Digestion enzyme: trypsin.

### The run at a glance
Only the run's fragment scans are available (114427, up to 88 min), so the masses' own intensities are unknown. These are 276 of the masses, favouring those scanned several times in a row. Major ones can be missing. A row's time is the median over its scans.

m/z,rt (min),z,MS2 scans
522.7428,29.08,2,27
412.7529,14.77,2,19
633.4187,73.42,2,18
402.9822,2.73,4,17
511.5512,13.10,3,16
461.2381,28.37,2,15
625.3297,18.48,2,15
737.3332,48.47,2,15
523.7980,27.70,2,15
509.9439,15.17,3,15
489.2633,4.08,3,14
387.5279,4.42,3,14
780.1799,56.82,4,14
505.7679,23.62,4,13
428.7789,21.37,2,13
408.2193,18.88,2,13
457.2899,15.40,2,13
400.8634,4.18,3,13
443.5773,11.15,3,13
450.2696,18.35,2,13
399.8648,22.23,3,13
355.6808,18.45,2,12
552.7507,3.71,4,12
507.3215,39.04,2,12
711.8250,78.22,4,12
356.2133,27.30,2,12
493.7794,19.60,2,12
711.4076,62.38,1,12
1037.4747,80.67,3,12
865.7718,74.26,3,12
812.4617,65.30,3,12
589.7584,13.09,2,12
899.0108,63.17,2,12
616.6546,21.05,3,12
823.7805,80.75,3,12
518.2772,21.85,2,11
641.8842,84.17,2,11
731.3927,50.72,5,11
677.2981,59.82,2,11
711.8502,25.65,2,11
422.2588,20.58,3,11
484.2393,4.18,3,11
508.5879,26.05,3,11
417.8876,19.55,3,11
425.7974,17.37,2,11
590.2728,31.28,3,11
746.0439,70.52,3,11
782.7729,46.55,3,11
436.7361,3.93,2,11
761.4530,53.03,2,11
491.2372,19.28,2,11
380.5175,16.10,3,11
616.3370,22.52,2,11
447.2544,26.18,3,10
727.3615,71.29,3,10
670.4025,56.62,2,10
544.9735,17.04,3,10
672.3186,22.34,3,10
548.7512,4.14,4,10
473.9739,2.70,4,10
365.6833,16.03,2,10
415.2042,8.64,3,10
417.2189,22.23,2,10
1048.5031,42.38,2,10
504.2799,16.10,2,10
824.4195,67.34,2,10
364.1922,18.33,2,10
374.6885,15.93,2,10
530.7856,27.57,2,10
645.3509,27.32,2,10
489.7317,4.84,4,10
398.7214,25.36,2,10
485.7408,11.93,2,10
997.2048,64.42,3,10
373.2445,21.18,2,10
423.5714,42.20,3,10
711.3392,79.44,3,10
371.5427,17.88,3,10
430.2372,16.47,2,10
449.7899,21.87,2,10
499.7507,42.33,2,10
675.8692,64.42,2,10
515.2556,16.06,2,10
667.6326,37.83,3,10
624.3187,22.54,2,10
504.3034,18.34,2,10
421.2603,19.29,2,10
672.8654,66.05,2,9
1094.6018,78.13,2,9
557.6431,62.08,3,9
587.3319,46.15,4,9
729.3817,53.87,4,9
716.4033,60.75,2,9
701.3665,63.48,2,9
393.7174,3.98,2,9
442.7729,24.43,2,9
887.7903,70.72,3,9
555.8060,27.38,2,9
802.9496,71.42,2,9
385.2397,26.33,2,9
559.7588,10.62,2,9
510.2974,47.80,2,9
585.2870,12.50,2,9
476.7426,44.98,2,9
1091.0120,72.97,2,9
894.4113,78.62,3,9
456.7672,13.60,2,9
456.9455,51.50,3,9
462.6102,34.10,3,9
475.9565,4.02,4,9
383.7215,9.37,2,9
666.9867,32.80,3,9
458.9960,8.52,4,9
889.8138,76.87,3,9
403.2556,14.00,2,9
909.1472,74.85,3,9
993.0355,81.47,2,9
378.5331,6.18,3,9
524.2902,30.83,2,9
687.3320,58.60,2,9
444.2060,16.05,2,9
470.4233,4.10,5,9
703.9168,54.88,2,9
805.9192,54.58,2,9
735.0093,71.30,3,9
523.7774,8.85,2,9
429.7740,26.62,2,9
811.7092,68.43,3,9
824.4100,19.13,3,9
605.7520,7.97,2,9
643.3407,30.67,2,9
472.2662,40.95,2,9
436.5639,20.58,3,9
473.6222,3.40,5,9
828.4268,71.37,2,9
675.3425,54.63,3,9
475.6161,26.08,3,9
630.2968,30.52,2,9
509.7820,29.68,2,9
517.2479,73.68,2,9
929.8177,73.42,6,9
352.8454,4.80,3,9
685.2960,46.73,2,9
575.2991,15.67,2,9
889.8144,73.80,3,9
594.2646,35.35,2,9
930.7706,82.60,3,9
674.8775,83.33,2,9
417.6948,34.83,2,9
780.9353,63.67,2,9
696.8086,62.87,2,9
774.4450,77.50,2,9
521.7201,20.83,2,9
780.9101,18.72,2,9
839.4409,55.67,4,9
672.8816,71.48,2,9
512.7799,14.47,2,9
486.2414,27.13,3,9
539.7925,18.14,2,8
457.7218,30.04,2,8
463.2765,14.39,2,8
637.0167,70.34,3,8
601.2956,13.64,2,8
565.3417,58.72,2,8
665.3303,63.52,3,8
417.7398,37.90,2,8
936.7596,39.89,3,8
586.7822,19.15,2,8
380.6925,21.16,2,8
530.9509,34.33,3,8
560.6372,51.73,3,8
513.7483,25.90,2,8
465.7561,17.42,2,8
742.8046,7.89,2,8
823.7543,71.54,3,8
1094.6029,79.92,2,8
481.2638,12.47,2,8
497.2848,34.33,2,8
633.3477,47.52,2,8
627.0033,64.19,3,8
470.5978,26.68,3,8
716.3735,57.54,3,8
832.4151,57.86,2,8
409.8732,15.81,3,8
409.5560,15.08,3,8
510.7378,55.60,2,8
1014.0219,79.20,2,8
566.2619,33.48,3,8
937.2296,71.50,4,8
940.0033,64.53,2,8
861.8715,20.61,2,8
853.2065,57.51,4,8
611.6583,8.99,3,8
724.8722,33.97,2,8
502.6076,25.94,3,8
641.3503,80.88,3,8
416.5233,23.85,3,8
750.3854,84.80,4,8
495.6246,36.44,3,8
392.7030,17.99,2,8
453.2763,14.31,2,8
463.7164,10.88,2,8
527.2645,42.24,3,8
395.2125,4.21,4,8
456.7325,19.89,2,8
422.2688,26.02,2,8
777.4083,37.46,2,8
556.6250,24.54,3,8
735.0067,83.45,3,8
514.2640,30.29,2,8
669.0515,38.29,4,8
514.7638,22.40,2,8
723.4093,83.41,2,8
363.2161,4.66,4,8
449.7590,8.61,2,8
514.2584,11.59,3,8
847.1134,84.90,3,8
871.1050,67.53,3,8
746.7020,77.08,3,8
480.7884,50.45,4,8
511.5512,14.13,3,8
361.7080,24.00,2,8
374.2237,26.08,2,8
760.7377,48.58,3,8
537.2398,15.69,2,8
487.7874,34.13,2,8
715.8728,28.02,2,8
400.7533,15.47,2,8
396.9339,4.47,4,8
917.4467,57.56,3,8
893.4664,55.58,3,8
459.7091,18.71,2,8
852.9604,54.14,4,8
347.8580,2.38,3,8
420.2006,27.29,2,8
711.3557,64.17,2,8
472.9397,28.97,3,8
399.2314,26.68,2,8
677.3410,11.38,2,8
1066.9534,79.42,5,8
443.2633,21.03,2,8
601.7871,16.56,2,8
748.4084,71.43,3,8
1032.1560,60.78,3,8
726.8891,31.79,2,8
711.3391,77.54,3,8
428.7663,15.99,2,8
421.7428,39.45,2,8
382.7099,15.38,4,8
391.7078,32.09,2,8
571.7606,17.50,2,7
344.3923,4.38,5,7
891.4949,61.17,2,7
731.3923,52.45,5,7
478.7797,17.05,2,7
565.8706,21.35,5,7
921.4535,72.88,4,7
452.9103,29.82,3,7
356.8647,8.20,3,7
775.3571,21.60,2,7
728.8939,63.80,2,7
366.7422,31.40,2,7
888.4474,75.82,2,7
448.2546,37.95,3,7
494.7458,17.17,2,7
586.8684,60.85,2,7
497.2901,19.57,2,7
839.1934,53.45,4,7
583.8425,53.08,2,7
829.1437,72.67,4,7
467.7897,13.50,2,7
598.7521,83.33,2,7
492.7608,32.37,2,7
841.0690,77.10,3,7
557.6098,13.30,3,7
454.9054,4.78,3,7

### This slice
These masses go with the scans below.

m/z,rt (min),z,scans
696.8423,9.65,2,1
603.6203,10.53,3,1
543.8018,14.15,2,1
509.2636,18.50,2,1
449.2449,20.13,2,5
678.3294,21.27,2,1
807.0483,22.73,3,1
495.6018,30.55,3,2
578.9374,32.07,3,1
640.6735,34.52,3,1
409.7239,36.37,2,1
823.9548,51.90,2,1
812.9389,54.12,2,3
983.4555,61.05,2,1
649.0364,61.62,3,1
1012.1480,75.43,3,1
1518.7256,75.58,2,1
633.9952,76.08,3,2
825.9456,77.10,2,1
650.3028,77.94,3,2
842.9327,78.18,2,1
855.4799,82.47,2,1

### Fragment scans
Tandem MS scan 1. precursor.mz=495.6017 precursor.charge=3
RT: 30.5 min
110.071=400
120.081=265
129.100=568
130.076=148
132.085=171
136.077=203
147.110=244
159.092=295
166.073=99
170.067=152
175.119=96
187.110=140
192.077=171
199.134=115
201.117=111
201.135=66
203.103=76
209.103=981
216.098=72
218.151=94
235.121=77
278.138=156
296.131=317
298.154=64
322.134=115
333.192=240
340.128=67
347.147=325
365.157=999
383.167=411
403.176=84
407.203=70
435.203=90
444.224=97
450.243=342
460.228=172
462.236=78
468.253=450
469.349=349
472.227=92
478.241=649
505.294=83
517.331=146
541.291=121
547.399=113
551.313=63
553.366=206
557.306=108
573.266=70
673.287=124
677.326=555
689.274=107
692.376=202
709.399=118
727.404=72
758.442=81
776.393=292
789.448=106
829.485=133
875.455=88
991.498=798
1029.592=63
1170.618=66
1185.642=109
Assignments:
147.110 → y1 +K
333.192 → y2 +W
462.236 → y3 +E
677.326 → y5 +SQ
776.393 → y6 +V
875.455 → y7 +V
1170.618 → y10 +PPT
709.399 → b6
444.224 → y3-H2O
573.266 → y4-NH3
298.154 → b2-NH3
692.376 → b6-NH3
159.092 → imm. W
Interpretation: WKPPTVVSQEWK (99%)

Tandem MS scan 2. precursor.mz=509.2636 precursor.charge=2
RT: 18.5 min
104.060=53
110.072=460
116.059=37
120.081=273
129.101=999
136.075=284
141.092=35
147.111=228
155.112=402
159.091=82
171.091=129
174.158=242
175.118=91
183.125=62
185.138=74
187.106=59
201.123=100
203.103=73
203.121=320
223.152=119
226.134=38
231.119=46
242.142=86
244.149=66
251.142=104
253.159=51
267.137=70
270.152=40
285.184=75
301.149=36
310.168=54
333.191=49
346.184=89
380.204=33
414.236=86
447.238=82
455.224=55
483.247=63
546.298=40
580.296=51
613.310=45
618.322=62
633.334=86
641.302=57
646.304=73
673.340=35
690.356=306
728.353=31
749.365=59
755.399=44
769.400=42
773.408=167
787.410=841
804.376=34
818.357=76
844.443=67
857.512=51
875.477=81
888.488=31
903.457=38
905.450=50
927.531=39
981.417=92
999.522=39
Assignments:
147.111 → y1 +K
333.191 → y2 +W
447.238 → y3 +N
546.298 → y4 +V
633.334 → y5 +S
690.356 → y6 +G
787.410 → y7 +P
231.119 → b2 +VM
129.101 → y1-H2O
673.340 → y6-NH3
769.400 → y7-H2O
203.121 → a2
301.149 → int SVN
455.224 → int PGSVN
641.302 → int PGSVNW
159.091 → imm. W
Interpretation: VMPGSVNWK (99%)
Likely co-fragmented peptide: HLFFYGDYHGNR [z=3] - y1 175.118, y3 346.184, y5 646.304, y7 818.357, y8 981.417

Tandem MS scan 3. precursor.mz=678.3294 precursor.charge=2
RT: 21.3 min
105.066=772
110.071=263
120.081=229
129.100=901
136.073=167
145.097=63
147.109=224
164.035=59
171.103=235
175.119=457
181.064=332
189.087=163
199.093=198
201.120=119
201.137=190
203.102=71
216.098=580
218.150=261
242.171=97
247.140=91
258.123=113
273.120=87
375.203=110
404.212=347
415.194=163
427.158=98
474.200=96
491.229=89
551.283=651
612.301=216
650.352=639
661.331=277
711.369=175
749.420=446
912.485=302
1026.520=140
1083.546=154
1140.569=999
Assignments:
218.150 → y2 +AK
404.212 → y4 +GE
551.283 → y5 +F
650.352 → y6 +V
749.420 → y7 +V
912.485 → y8 +Y
1026.520 → y9 +N
1083.546 → y10 +G
1140.569 → y11 +G
216.098 → b2 +SQ
273.120 → b3 +G
201.120 → y2-NH3
427.158 → b5-NH3
120.081 → imm. F
Interpretation: SQGGNYVVFGEAK (90%)

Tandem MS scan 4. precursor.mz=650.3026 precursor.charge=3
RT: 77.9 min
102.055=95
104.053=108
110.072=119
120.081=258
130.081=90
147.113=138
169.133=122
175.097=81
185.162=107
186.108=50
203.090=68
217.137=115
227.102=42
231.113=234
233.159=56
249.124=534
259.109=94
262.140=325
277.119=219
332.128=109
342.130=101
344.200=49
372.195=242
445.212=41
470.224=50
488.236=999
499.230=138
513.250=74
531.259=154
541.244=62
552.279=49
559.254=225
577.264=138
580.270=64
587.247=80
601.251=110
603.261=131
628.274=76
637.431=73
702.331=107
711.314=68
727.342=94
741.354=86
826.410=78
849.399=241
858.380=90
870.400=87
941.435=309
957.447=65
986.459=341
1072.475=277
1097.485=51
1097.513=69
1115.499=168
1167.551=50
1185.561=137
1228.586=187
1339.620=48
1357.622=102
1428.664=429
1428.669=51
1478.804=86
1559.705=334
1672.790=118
Assignments:
147.113 → y1 +K
262.140 → y2 +D
488.236 → y4 +PE
603.261 → y5 +D
702.331 → y6 +V
849.399 → y7 +F
986.459 → y8 +H
1115.499 → y9 +E
1228.586 → y10 +I
1357.622 → y11 +E
1428.664 → y12 +A
1559.705 → y13 +M
1672.790 → y14 +L
277.119 → b2 +EF
470.224 → y4-H2O
1097.485 → y9-H2O
1339.620 → y11-H2O
259.109 → b2-H2O
372.195 → b3-H2O
102.055 → a1
249.124 → a2
227.102 → int PE
332.128 → int MAE
342.130 → int DPE
445.212 → int LMAE
499.230 → int HFVD
513.250 → int EHFV
104.053 → imm. M
110.072 → imm. H
120.081 → imm. F
Interpretation: EFLMAEIEHFVDPEDK (99%)

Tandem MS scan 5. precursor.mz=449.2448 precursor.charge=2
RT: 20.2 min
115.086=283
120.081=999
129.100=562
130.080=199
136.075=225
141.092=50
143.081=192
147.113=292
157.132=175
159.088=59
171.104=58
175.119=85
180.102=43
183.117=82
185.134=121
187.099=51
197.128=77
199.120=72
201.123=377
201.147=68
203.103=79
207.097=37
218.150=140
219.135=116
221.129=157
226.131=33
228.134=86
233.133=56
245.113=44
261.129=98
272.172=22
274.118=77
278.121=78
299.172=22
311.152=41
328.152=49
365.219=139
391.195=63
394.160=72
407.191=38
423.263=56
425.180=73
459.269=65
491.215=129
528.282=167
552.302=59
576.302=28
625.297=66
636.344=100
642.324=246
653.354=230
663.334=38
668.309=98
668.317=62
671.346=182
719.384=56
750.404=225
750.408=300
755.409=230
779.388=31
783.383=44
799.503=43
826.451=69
Assignments:
147.113 → y1 +K
218.150 → y2 +A
365.219 → y3 +F
528.282 → y4 +Y
642.324 → y5 +N
755.409 → y6 +L
826.451 → y7 +A
143.081 → b2 +AA
201.123 → y2-NH3
625.297 → y5-NH3
115.086 → a2
228.134 → int LN
299.172 → int ALN
391.195 → int LNY
425.180 → int NYF
120.081 → imm. F
136.075 → imm. Y
Interpretation: AALNYFAK (99%)

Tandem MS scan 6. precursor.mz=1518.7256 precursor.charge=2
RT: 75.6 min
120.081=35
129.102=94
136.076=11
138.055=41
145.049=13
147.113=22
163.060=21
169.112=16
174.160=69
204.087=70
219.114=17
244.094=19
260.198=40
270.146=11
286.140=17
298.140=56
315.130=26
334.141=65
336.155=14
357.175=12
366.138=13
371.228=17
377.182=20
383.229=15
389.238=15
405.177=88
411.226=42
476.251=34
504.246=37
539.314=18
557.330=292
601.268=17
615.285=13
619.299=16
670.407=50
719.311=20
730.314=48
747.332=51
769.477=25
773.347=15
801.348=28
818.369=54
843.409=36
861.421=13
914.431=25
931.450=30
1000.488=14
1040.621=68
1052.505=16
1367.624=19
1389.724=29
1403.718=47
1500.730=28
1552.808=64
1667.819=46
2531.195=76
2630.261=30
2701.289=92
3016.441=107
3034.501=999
Assignments:
147.113 → y1 +K
260.198 → y2 +L
389.238 → y3 +E
557.330 → y5 +PA
670.407 → y6 +L
769.477 → y7 +V
1040.621 → y9 +RD
1389.724 → y12 +SFD
1552.808 → y13 +Y
1667.819 → y14 +D
1052.505 → y18²⁺
2531.195 → y22
2630.261 → y23 +V
2701.289 → y24 +A
219.114 → b2 +FA
334.141 → b3 +D
405.177 → b4 +A
504.246 → b5 +V
747.332 → b7 +NE
818.369 → b8 +A
931.450 → b9 +L
1367.624 → b13
129.102 → y1-H2O
371.228 → y3-H2O
539.314 → y5-H2O
601.268 → b6-NH3
730.314 → b7-NH3
801.348 → b8-NH3
914.431 → b9-NH3
1000.488 → b10-H2O
377.182 → a4
476.251 → a5
244.094 → int NE
286.140 → int DAV
298.140 → int PAE
315.130 → int NEA
357.175 → int ADAV
411.226 → int LPAE
120.081 → imm. F
136.076 → imm. Y
Interpretation: FADAVNEALSSFDDYSFDRDVLPAELK selected as M+2 (99%)

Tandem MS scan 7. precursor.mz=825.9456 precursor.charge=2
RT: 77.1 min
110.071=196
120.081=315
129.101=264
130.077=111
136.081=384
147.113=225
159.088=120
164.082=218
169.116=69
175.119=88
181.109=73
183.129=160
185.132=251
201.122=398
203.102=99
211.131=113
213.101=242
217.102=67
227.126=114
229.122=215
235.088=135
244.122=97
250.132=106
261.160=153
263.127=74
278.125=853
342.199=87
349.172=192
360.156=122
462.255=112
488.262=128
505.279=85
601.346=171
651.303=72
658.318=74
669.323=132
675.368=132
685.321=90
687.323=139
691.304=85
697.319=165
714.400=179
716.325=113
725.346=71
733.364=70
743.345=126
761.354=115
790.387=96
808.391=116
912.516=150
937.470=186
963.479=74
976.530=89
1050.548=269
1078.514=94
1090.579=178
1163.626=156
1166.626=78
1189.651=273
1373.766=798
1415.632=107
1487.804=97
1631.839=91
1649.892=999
Assignments:
147.113 → y1 +K
349.172 → y3 +SD
462.255 → y4 +I
675.368 → y6 +NV
790.387 → y7 +D
937.470 → y8 +F
1050.548 → y9 +L
1163.626 → y10 +I
1373.766 → y12 +PL
1487.804 → y13 +N
164.082 → b1 +[Delta:H(2)C(2)]-H
278.125 → b2 +N
488.262 → b4 +PL
601.346 → b5 +I
976.530 → b8 +LFD
1090.579 → b9 +N
129.101 → y1-H2O
250.132 → a2
201.122 → int IS
261.160 → int LF
110.071 → imm. H
120.081 → imm. F
Interpretation: [Delta:H(2)C(2)]-HNPLILFDNVISDK (85%)

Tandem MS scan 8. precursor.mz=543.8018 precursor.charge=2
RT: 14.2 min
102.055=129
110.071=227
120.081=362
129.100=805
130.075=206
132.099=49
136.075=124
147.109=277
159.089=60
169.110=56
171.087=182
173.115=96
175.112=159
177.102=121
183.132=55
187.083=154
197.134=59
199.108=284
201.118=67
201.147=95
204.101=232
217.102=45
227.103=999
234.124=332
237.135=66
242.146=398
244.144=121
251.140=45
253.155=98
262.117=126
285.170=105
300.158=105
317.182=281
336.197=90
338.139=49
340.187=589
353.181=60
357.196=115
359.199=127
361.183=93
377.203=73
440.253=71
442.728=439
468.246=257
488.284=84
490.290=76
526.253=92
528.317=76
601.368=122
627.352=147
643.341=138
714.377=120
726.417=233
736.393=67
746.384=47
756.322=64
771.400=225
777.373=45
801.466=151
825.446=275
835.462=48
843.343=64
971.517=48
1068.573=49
Assignments:
377.203 → y3 +TEK
490.290 → y4 +I
627.352 → y5 +H
726.417 → y6 +V
262.117 → b2 +NF
361.183 → b3 +V
359.199 → y3-H2O
237.135 → y4-NH3²⁺
234.124 → a2
102.055 → imm. E
110.071 → imm. H
120.081 → imm. F
Interpretation: NFVVHITEK (99%)

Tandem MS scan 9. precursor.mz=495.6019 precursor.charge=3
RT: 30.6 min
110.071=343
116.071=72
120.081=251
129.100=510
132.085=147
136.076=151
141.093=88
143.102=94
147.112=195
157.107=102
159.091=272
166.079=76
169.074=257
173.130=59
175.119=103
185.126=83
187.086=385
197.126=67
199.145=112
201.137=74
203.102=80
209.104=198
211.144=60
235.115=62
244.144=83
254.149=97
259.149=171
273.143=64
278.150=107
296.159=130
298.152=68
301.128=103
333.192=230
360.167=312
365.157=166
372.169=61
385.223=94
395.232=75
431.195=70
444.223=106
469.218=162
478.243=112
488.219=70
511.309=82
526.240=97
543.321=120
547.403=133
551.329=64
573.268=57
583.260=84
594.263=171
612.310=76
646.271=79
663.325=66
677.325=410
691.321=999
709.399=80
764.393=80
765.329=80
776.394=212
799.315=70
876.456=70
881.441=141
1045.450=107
The same precursor as scan 1 and at about the same time. Shared peaks include that scan's b6, y1, y2, y5 and y6.
Assignments:
147.112 → y1 +K
333.192 → y2 +W
677.325 → y5 +SQE
776.394 → y6 +V
709.399 → b6
444.223 → y3-H2O
573.268 → y4-NH3
298.152 → b2-NH3
159.091 → imm. W
Interpretation: WKPPTVVSQEWK (85%)

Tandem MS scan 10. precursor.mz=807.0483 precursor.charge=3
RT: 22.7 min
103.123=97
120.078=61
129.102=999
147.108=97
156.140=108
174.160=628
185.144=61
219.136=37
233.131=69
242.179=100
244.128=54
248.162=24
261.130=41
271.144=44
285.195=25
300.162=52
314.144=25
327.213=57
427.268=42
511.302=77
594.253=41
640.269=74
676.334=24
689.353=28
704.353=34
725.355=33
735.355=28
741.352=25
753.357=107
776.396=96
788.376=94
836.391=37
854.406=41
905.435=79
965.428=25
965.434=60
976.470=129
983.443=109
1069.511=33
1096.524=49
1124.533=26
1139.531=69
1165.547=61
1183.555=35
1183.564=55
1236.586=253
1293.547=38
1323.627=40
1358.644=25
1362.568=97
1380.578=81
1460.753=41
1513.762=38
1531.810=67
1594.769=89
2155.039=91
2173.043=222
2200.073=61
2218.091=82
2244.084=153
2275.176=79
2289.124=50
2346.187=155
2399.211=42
Assignments:
248.162 → y2 +TK
689.353 → y6
776.396 → y7 +S
905.435 → y8 +E
976.470 → y9 +A
1139.531 → y10 +Y
1236.586 → y11 +P
1323.627 → y12 +S
640.269 → b6
753.357 → b7 +I
854.406 → b8 +T
983.443 → b9 +E
1096.524 → b10 +L
1183.555 → b11 +S
129.102 → y1-H2O
735.355 → b7-H2O
836.391 → b8-H2O
965.434 → b9-H2O
1165.547 → b11-H2O
725.355 → a7
Interpretation: STHENAITELSPYAESNNNVTK (99%)

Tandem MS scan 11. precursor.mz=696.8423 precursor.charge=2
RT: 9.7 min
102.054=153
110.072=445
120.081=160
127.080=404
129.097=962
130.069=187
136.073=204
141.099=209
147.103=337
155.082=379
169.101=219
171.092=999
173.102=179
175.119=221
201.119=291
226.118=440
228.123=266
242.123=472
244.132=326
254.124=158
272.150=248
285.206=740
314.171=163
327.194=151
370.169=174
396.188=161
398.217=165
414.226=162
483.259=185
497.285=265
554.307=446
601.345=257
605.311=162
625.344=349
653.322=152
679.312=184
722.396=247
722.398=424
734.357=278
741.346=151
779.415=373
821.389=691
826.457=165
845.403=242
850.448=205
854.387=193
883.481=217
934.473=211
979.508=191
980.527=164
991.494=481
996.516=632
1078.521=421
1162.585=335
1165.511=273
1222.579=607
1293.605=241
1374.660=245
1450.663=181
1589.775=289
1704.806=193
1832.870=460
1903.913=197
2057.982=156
Assignments:
605.311 → y5
734.357 → y6 +E
821.389 → y7 +S
934.473 → y8 +L
991.494 → y9 +G
1078.521 → y10 +S
1222.579 → y12 +GS
1293.605 → y13 +A
102.054 → imm. E
Interpretation: VAGSSGLSESEIEK (99%)

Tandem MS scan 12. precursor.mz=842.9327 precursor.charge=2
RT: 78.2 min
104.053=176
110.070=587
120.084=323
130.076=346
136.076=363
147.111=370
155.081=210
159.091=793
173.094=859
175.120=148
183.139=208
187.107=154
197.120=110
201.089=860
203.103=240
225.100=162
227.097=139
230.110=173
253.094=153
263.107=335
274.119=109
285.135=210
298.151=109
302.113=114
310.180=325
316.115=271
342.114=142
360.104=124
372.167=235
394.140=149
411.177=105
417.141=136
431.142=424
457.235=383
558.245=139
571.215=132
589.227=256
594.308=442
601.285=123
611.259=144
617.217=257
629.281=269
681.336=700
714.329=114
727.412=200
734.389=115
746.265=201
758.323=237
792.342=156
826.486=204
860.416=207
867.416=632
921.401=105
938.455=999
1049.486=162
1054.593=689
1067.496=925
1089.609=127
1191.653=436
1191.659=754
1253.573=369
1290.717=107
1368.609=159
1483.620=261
Assignments:
175.120 → y1 +R
727.412 → y5
826.486 → y6 +V
1054.593 → y8 +DL
1191.653 → y9 +H
1290.717 → y10 +V
263.107 → b2 +FD
394.140 → b3 +M
104.053 → imm. M
110.070 → imm. H
136.076 → imm. Y
Interpretation: FDMVHDLVLYLYR selected as M+1 (90%)

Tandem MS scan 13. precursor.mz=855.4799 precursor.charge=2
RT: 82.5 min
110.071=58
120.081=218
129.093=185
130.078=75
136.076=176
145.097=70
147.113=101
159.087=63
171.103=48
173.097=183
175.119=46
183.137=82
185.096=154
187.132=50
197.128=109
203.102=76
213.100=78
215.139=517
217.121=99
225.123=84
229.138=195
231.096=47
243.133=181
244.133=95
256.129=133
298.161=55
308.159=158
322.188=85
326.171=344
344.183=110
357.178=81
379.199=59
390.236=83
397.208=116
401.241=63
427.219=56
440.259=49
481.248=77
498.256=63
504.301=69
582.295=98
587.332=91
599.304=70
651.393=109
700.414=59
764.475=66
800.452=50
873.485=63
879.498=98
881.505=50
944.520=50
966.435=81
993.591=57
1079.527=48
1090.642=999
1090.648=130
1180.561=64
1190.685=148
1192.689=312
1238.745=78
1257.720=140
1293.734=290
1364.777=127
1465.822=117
Assignments: none
Interpretation: unknown

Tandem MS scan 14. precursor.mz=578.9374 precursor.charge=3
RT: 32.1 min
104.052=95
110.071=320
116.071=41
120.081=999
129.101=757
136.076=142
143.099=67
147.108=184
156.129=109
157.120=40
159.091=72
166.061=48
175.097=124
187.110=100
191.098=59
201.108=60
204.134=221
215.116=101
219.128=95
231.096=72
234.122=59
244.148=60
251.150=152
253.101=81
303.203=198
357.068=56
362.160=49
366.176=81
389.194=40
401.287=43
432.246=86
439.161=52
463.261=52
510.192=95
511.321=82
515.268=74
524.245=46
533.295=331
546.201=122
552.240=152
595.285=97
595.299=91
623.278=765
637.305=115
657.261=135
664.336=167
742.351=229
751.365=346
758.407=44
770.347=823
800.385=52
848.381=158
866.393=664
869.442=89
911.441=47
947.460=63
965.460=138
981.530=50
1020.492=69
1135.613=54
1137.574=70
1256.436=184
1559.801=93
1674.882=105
Assignments:
204.134 → y2 +GK
303.203 → y3 +V
432.246 → y4 +E
533.295 → y5 +T
664.336 → y6 +M
751.365 → y7 +S
866.393 → y8 +D
965.460 → y9 +V
251.150 → b2 +IH
366.176 → b3 +D
552.240 → b5 +GE
623.278 → b6 +A
770.347 → b7 +F
129.101 → y1-H2O
187.110 → y2-NH3
848.381 → y8-H2O
524.245 → a5
595.285 → a6
742.351 → a7
231.096 → int TE
439.161 → int HDGE
104.052 → imm. M
110.071 → imm. H
120.081 → imm. F
Interpretation: IHDGEAFVDSMTEVGK (99%)

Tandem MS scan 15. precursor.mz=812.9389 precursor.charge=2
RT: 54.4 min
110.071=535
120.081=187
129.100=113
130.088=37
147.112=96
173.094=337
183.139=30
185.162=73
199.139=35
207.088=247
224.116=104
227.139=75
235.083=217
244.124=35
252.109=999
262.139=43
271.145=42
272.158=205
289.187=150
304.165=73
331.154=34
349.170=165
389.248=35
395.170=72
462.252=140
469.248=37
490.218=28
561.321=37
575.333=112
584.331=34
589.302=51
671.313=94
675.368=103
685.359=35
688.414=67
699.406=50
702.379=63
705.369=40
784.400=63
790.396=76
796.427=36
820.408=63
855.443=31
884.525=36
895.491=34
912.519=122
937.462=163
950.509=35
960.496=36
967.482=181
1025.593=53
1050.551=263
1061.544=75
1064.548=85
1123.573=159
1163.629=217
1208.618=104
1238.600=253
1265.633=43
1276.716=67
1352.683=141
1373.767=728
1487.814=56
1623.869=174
Against scan 7, this peptide measures about 26.01 Da lighter. Shared peaks include that scan's y1, y3, y6, y7, y8, y9, y12 and y13. Moved by the same mass: that scan's b2 to 252.109, b4 to 462.252, b5 to 575.333, b8 to 950.509, b9 to 1064.548.
Assignments:
147.112 → y1 +K
262.139 → y2 +D
349.170 → y3 +S
561.321 → y5 +VI
675.368 → y6 +N
790.396 → y7 +D
937.462 → y8 +F
1050.551 → y9 +L
1373.767 → y12 +PLI
1487.814 → y13 +N
252.109 → b2 +HN
462.252 → b4 +PL
575.333 → b5 +I
688.414 → b6 +L
950.509 → b8 +FD
1064.548 → b9 +N
1163.629 → b10 +V
1276.716 → b11 +I
130.088 → y1-NH3
235.083 → b2-NH3
331.154 → b3-H2O
224.116 → a2
699.406 → int PLILFD
110.071 → imm. H
120.081 → imm. F
Interpretation: HNPLILFDNVISDK (99%)

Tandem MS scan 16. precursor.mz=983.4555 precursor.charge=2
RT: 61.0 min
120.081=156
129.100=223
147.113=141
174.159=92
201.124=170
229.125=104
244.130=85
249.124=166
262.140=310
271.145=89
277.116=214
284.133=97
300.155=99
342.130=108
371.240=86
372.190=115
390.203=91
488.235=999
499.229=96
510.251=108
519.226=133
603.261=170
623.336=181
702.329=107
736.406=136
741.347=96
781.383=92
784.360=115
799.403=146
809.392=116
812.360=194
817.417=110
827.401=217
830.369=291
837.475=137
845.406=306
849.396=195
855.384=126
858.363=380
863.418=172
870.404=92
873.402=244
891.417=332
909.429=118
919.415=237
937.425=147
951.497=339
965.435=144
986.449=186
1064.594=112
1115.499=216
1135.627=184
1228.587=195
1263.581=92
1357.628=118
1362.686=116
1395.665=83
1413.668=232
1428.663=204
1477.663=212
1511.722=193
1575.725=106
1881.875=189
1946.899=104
Assignments:
147.113 → y1 +K
262.140 → y2 +D
488.235 → y4 +PE
603.261 → y5 +D
702.329 → y6 +V
849.396 → y7 +F
986.449 → y8 +H
1115.499 → y9 +E
1228.587 → y10 +I
1357.628 → y11 +E
1428.663 → y12 +A
277.116 → b2 +EF
390.203 → b3 +L
1263.581 → b10
1477.663 → b12 +VD
244.130 → y2-H2O
909.429 → y15-H2O²⁺
372.190 → b3-H2O
519.226 → b4-H2O
1413.668 → b12-CH4SO
249.124 → a2
342.130 → int DPE
499.229 → int HFVD
120.081 → imm. F
Interpretation: EFLM[Oxidation]AEIEHFVDPEDK selected as M+1 (99%)

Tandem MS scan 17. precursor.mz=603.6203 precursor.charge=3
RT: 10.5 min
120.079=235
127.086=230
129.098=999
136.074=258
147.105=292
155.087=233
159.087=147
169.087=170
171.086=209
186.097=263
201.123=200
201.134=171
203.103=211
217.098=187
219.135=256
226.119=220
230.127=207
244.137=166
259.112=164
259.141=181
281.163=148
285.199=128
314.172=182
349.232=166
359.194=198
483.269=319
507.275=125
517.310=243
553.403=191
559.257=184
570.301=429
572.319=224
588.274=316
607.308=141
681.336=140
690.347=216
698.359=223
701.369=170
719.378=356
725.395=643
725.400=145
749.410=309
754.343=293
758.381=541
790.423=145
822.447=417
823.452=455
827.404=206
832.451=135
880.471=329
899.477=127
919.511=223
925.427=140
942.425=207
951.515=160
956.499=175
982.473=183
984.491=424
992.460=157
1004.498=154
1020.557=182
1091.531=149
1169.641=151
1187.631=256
Assignments:
483.269 → y4
570.301 → y5 +S
698.359 → y6 +Q
827.404 → y7 +E
942.425 → y8 +D
607.308 → b5
754.343 → b6 +M[Oxidation]
681.336 → y6-NH3
690.347 → b6-CH4SO
136.074 → imm. Y
Interpretation: TKYDVM[Oxidation]IDEQSPRPN (99%)

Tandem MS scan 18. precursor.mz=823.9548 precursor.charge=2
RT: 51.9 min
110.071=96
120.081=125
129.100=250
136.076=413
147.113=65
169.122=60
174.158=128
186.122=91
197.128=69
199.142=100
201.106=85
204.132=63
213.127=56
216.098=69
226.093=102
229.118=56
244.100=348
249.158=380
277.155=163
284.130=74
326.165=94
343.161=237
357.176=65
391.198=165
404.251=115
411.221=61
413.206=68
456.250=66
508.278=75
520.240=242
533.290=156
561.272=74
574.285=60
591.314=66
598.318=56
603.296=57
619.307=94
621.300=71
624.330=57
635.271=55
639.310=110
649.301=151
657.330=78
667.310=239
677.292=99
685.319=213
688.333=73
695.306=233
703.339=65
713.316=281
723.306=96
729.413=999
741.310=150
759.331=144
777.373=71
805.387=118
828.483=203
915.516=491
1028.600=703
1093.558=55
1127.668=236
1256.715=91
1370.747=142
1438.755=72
Assignments:
147.113 → y1 +K
204.132 → y2 +G
404.251 → y4 +SL
533.290 → y5 +E
729.413 → y7 +PV
828.483 → y8 +V
915.516 → y9 +S
1028.600 → y10 +L
1127.668 → y11 +V
1256.715 → y12 +E
1370.747 → y13 +N
277.155 → b2 +YI
391.198 → b3 +N
520.240 → b4 +E
619.307 → b5 +V
186.122 → y2-H2O
249.158 → a2
591.314 → a5
197.128 → int VP
229.118 → int EV
343.161 → int NEV
357.176 → int INE
413.206 → int PVES
136.076 → imm. Y
Interpretation: YINEVLSVPVESLGK (99%)

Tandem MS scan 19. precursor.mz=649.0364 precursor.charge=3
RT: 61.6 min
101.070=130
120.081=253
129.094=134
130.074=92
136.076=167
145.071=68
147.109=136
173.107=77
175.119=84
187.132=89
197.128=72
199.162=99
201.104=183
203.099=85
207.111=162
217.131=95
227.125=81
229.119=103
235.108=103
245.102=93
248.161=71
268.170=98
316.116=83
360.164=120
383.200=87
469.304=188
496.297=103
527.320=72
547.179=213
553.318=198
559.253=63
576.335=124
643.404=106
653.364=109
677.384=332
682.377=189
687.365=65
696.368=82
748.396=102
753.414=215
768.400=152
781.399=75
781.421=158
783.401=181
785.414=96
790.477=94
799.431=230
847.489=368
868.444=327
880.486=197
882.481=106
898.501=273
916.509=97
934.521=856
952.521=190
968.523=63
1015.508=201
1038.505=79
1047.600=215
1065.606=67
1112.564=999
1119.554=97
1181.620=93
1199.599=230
Assignments:
248.161 → y2 +TK
576.335 → y5 +SQL
677.384 → y6 +T
847.489 → y8 +GL
934.521 → y9 +S
1047.600 → y10 +I
916.509 → y18²⁺
527.320 → b5
799.431 → b8 +GSQ
898.501 → b9 +V
197.128 → b2-H2O
653.364 → b7-H2O
781.421 → b8-H2O
880.486 → b9-H2O
101.070 → imm. Q
Interpretation: LTALQGSQVISGLTSQLTK (99%)

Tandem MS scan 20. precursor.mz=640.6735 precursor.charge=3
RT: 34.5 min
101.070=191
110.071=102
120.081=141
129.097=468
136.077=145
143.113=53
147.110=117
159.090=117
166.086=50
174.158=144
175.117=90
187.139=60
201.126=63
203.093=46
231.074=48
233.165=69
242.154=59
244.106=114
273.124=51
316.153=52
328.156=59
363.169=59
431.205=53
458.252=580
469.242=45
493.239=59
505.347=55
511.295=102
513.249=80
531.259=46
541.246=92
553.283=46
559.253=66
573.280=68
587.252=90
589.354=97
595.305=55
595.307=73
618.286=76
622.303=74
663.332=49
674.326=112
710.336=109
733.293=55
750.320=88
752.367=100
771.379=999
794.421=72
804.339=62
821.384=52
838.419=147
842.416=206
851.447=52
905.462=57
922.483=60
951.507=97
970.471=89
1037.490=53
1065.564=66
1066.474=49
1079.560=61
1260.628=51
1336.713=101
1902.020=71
Assignments:
595.307 → y5
710.336 → y6 +N[Deamidated]
838.419 → y7 +K
951.507 → y8 +I
1336.713 → y12
242.154 → b2 +QL
1065.564 → b10-NH3
101.070 → a1
120.081 → imm. F
Interpretation: QLENVSANIIKN[Deamidated]AETFK (80%)

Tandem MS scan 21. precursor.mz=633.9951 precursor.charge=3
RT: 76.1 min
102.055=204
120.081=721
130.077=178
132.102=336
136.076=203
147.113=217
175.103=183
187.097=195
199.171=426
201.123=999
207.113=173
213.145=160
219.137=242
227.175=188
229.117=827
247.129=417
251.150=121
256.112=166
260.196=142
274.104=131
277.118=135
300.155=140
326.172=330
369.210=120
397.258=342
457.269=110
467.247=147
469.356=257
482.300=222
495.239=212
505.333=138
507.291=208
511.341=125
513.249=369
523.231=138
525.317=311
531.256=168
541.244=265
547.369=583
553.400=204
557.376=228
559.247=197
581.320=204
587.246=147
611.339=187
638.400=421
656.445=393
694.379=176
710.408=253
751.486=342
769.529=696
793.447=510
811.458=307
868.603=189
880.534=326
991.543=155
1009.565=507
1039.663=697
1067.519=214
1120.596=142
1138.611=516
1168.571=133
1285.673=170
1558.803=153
Assignments:
147.113 → y1 +K
260.196 → y2 +L
397.258 → y3 +H
525.317 → y4 +Q
638.400 → y5 +I
751.486 → y6 +L
880.534 → y7 +E
1009.565 → y8 +E
1138.611 → y9 +E
1285.673 → y10 +F
1558.803 → y13 +ADS
229.117 → b2 +LD
991.543 → y8-H2O
1120.596 → y9-H2O
201.123 → a2
274.104 → int ADS
300.155 → int DIA
102.055 → imm. E
120.081 → imm. F
Interpretation: LDIADSFEEELIQHLK (99%)
Likely co-fragmented peptide: LLGNVLVVVLAR [z=2] - b2 227.175, y5 557.376, y6 656.445, y7 769.529, y8 868.603, y10 1039.663

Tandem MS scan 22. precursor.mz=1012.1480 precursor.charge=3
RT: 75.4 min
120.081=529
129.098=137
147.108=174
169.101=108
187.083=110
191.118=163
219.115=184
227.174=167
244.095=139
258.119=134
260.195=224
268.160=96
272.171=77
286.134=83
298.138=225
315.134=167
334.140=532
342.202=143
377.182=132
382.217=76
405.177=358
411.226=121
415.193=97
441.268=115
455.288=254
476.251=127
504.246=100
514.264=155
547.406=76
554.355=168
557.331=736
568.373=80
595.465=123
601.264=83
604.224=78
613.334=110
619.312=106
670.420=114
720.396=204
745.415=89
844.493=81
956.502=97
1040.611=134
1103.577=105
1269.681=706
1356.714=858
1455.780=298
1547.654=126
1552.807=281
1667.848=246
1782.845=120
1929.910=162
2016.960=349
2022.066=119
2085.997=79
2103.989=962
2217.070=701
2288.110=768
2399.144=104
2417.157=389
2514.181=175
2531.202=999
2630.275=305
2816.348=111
Assignments:
260.195 → y2 +LK
557.331 → y5 +PAE
670.420 → y6 +L
1040.611 → y9 +RDV
1552.807 → y13
1667.848 → y14 +D
1782.845 → y15 +D
1929.910 → y16 +F
2016.960 → y17 +S
2103.989 → y18 +S
2217.070 → y19 +L
2288.110 → y20 +A
2417.157 → y21 +E
2531.202 → y22 +N
2630.275 → y23 +V
2816.348 → y25 +DA
219.115 → b2 +FA
334.140 → b3 +D
405.177 → b4 +A
504.246 → b5 +V
2085.997 → y18-H2O
2399.144 → y21-H2O
2514.181 → y22-NH3
601.264 → b6-NH3
191.118 → a2
377.182 → a4
476.251 → a5
244.095 → int NE
298.138 → int PAE
411.226 → int LPAE
120.081 → imm. F
Interpretation: FADAVNEALSSFDDYSFDRDVLPAELK (99%)

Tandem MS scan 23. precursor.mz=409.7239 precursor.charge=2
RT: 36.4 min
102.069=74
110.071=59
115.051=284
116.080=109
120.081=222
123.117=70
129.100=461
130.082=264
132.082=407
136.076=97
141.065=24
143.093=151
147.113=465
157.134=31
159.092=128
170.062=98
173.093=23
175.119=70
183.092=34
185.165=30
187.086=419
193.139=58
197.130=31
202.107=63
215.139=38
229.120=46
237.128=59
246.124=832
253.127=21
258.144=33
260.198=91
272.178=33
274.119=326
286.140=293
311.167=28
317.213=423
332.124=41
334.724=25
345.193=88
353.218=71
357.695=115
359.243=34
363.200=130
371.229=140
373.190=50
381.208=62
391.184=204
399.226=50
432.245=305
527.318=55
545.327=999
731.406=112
Assignments:
147.113 → y1 +K
260.198 → y2 +L
317.213 → y3 +G
432.245 → y4 +D
545.327 → y5 +I
731.406 → y6 +W
274.119 → b2 +SW
527.318 → y5-H2O
357.695 → y6-NH3²⁺
246.124 → a2
229.120 → int ID
286.140 → int IDG
399.226 → int IDGL
159.092 → imm. W
Interpretation: SWIDGLK (99%)

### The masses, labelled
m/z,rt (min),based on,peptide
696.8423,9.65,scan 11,VAGSSGLSESEIEK
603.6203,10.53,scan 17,TKYDVM[Oxidation]IDEQSPRPN
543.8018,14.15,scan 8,NFVVHITEK
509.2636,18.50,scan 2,VMPGSVNWK
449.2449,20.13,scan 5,AALNYFAK
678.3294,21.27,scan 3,SQGGNYVVFGEAK
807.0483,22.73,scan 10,STHENAITELSPYAESNNNVTK
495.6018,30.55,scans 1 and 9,WKPPTVVSQEWK
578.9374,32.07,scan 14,IHDGEAFVDSMTEVGK
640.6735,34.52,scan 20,QLENVSANIIKN[Deamidated]AETFK (uncertain)
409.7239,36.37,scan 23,SWIDGLK
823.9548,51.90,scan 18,YINEVLSVPVESLGK
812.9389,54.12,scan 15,HNPLILFDNVISDK
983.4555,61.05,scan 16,EFLM[Oxidation]AEIEHFVDPEDK selected as M+1
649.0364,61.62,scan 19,LTALQGSQVISGLTSQLTK
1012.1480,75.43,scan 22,FADAVNEALSSFDDYSFDRDVLPAELK
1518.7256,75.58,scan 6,FADAVNEALSSFDDYSFDRDVLPAELK selected as M+2
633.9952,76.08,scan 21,LDIADSFEEELIQHLK
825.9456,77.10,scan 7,[Delta:H(2)C(2)]-HNPLILFDNVISDK
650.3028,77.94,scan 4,EFLMAEIEHFVDPEDK
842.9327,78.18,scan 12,FDMVHDLVLYLYR selected as M+1
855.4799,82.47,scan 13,unknown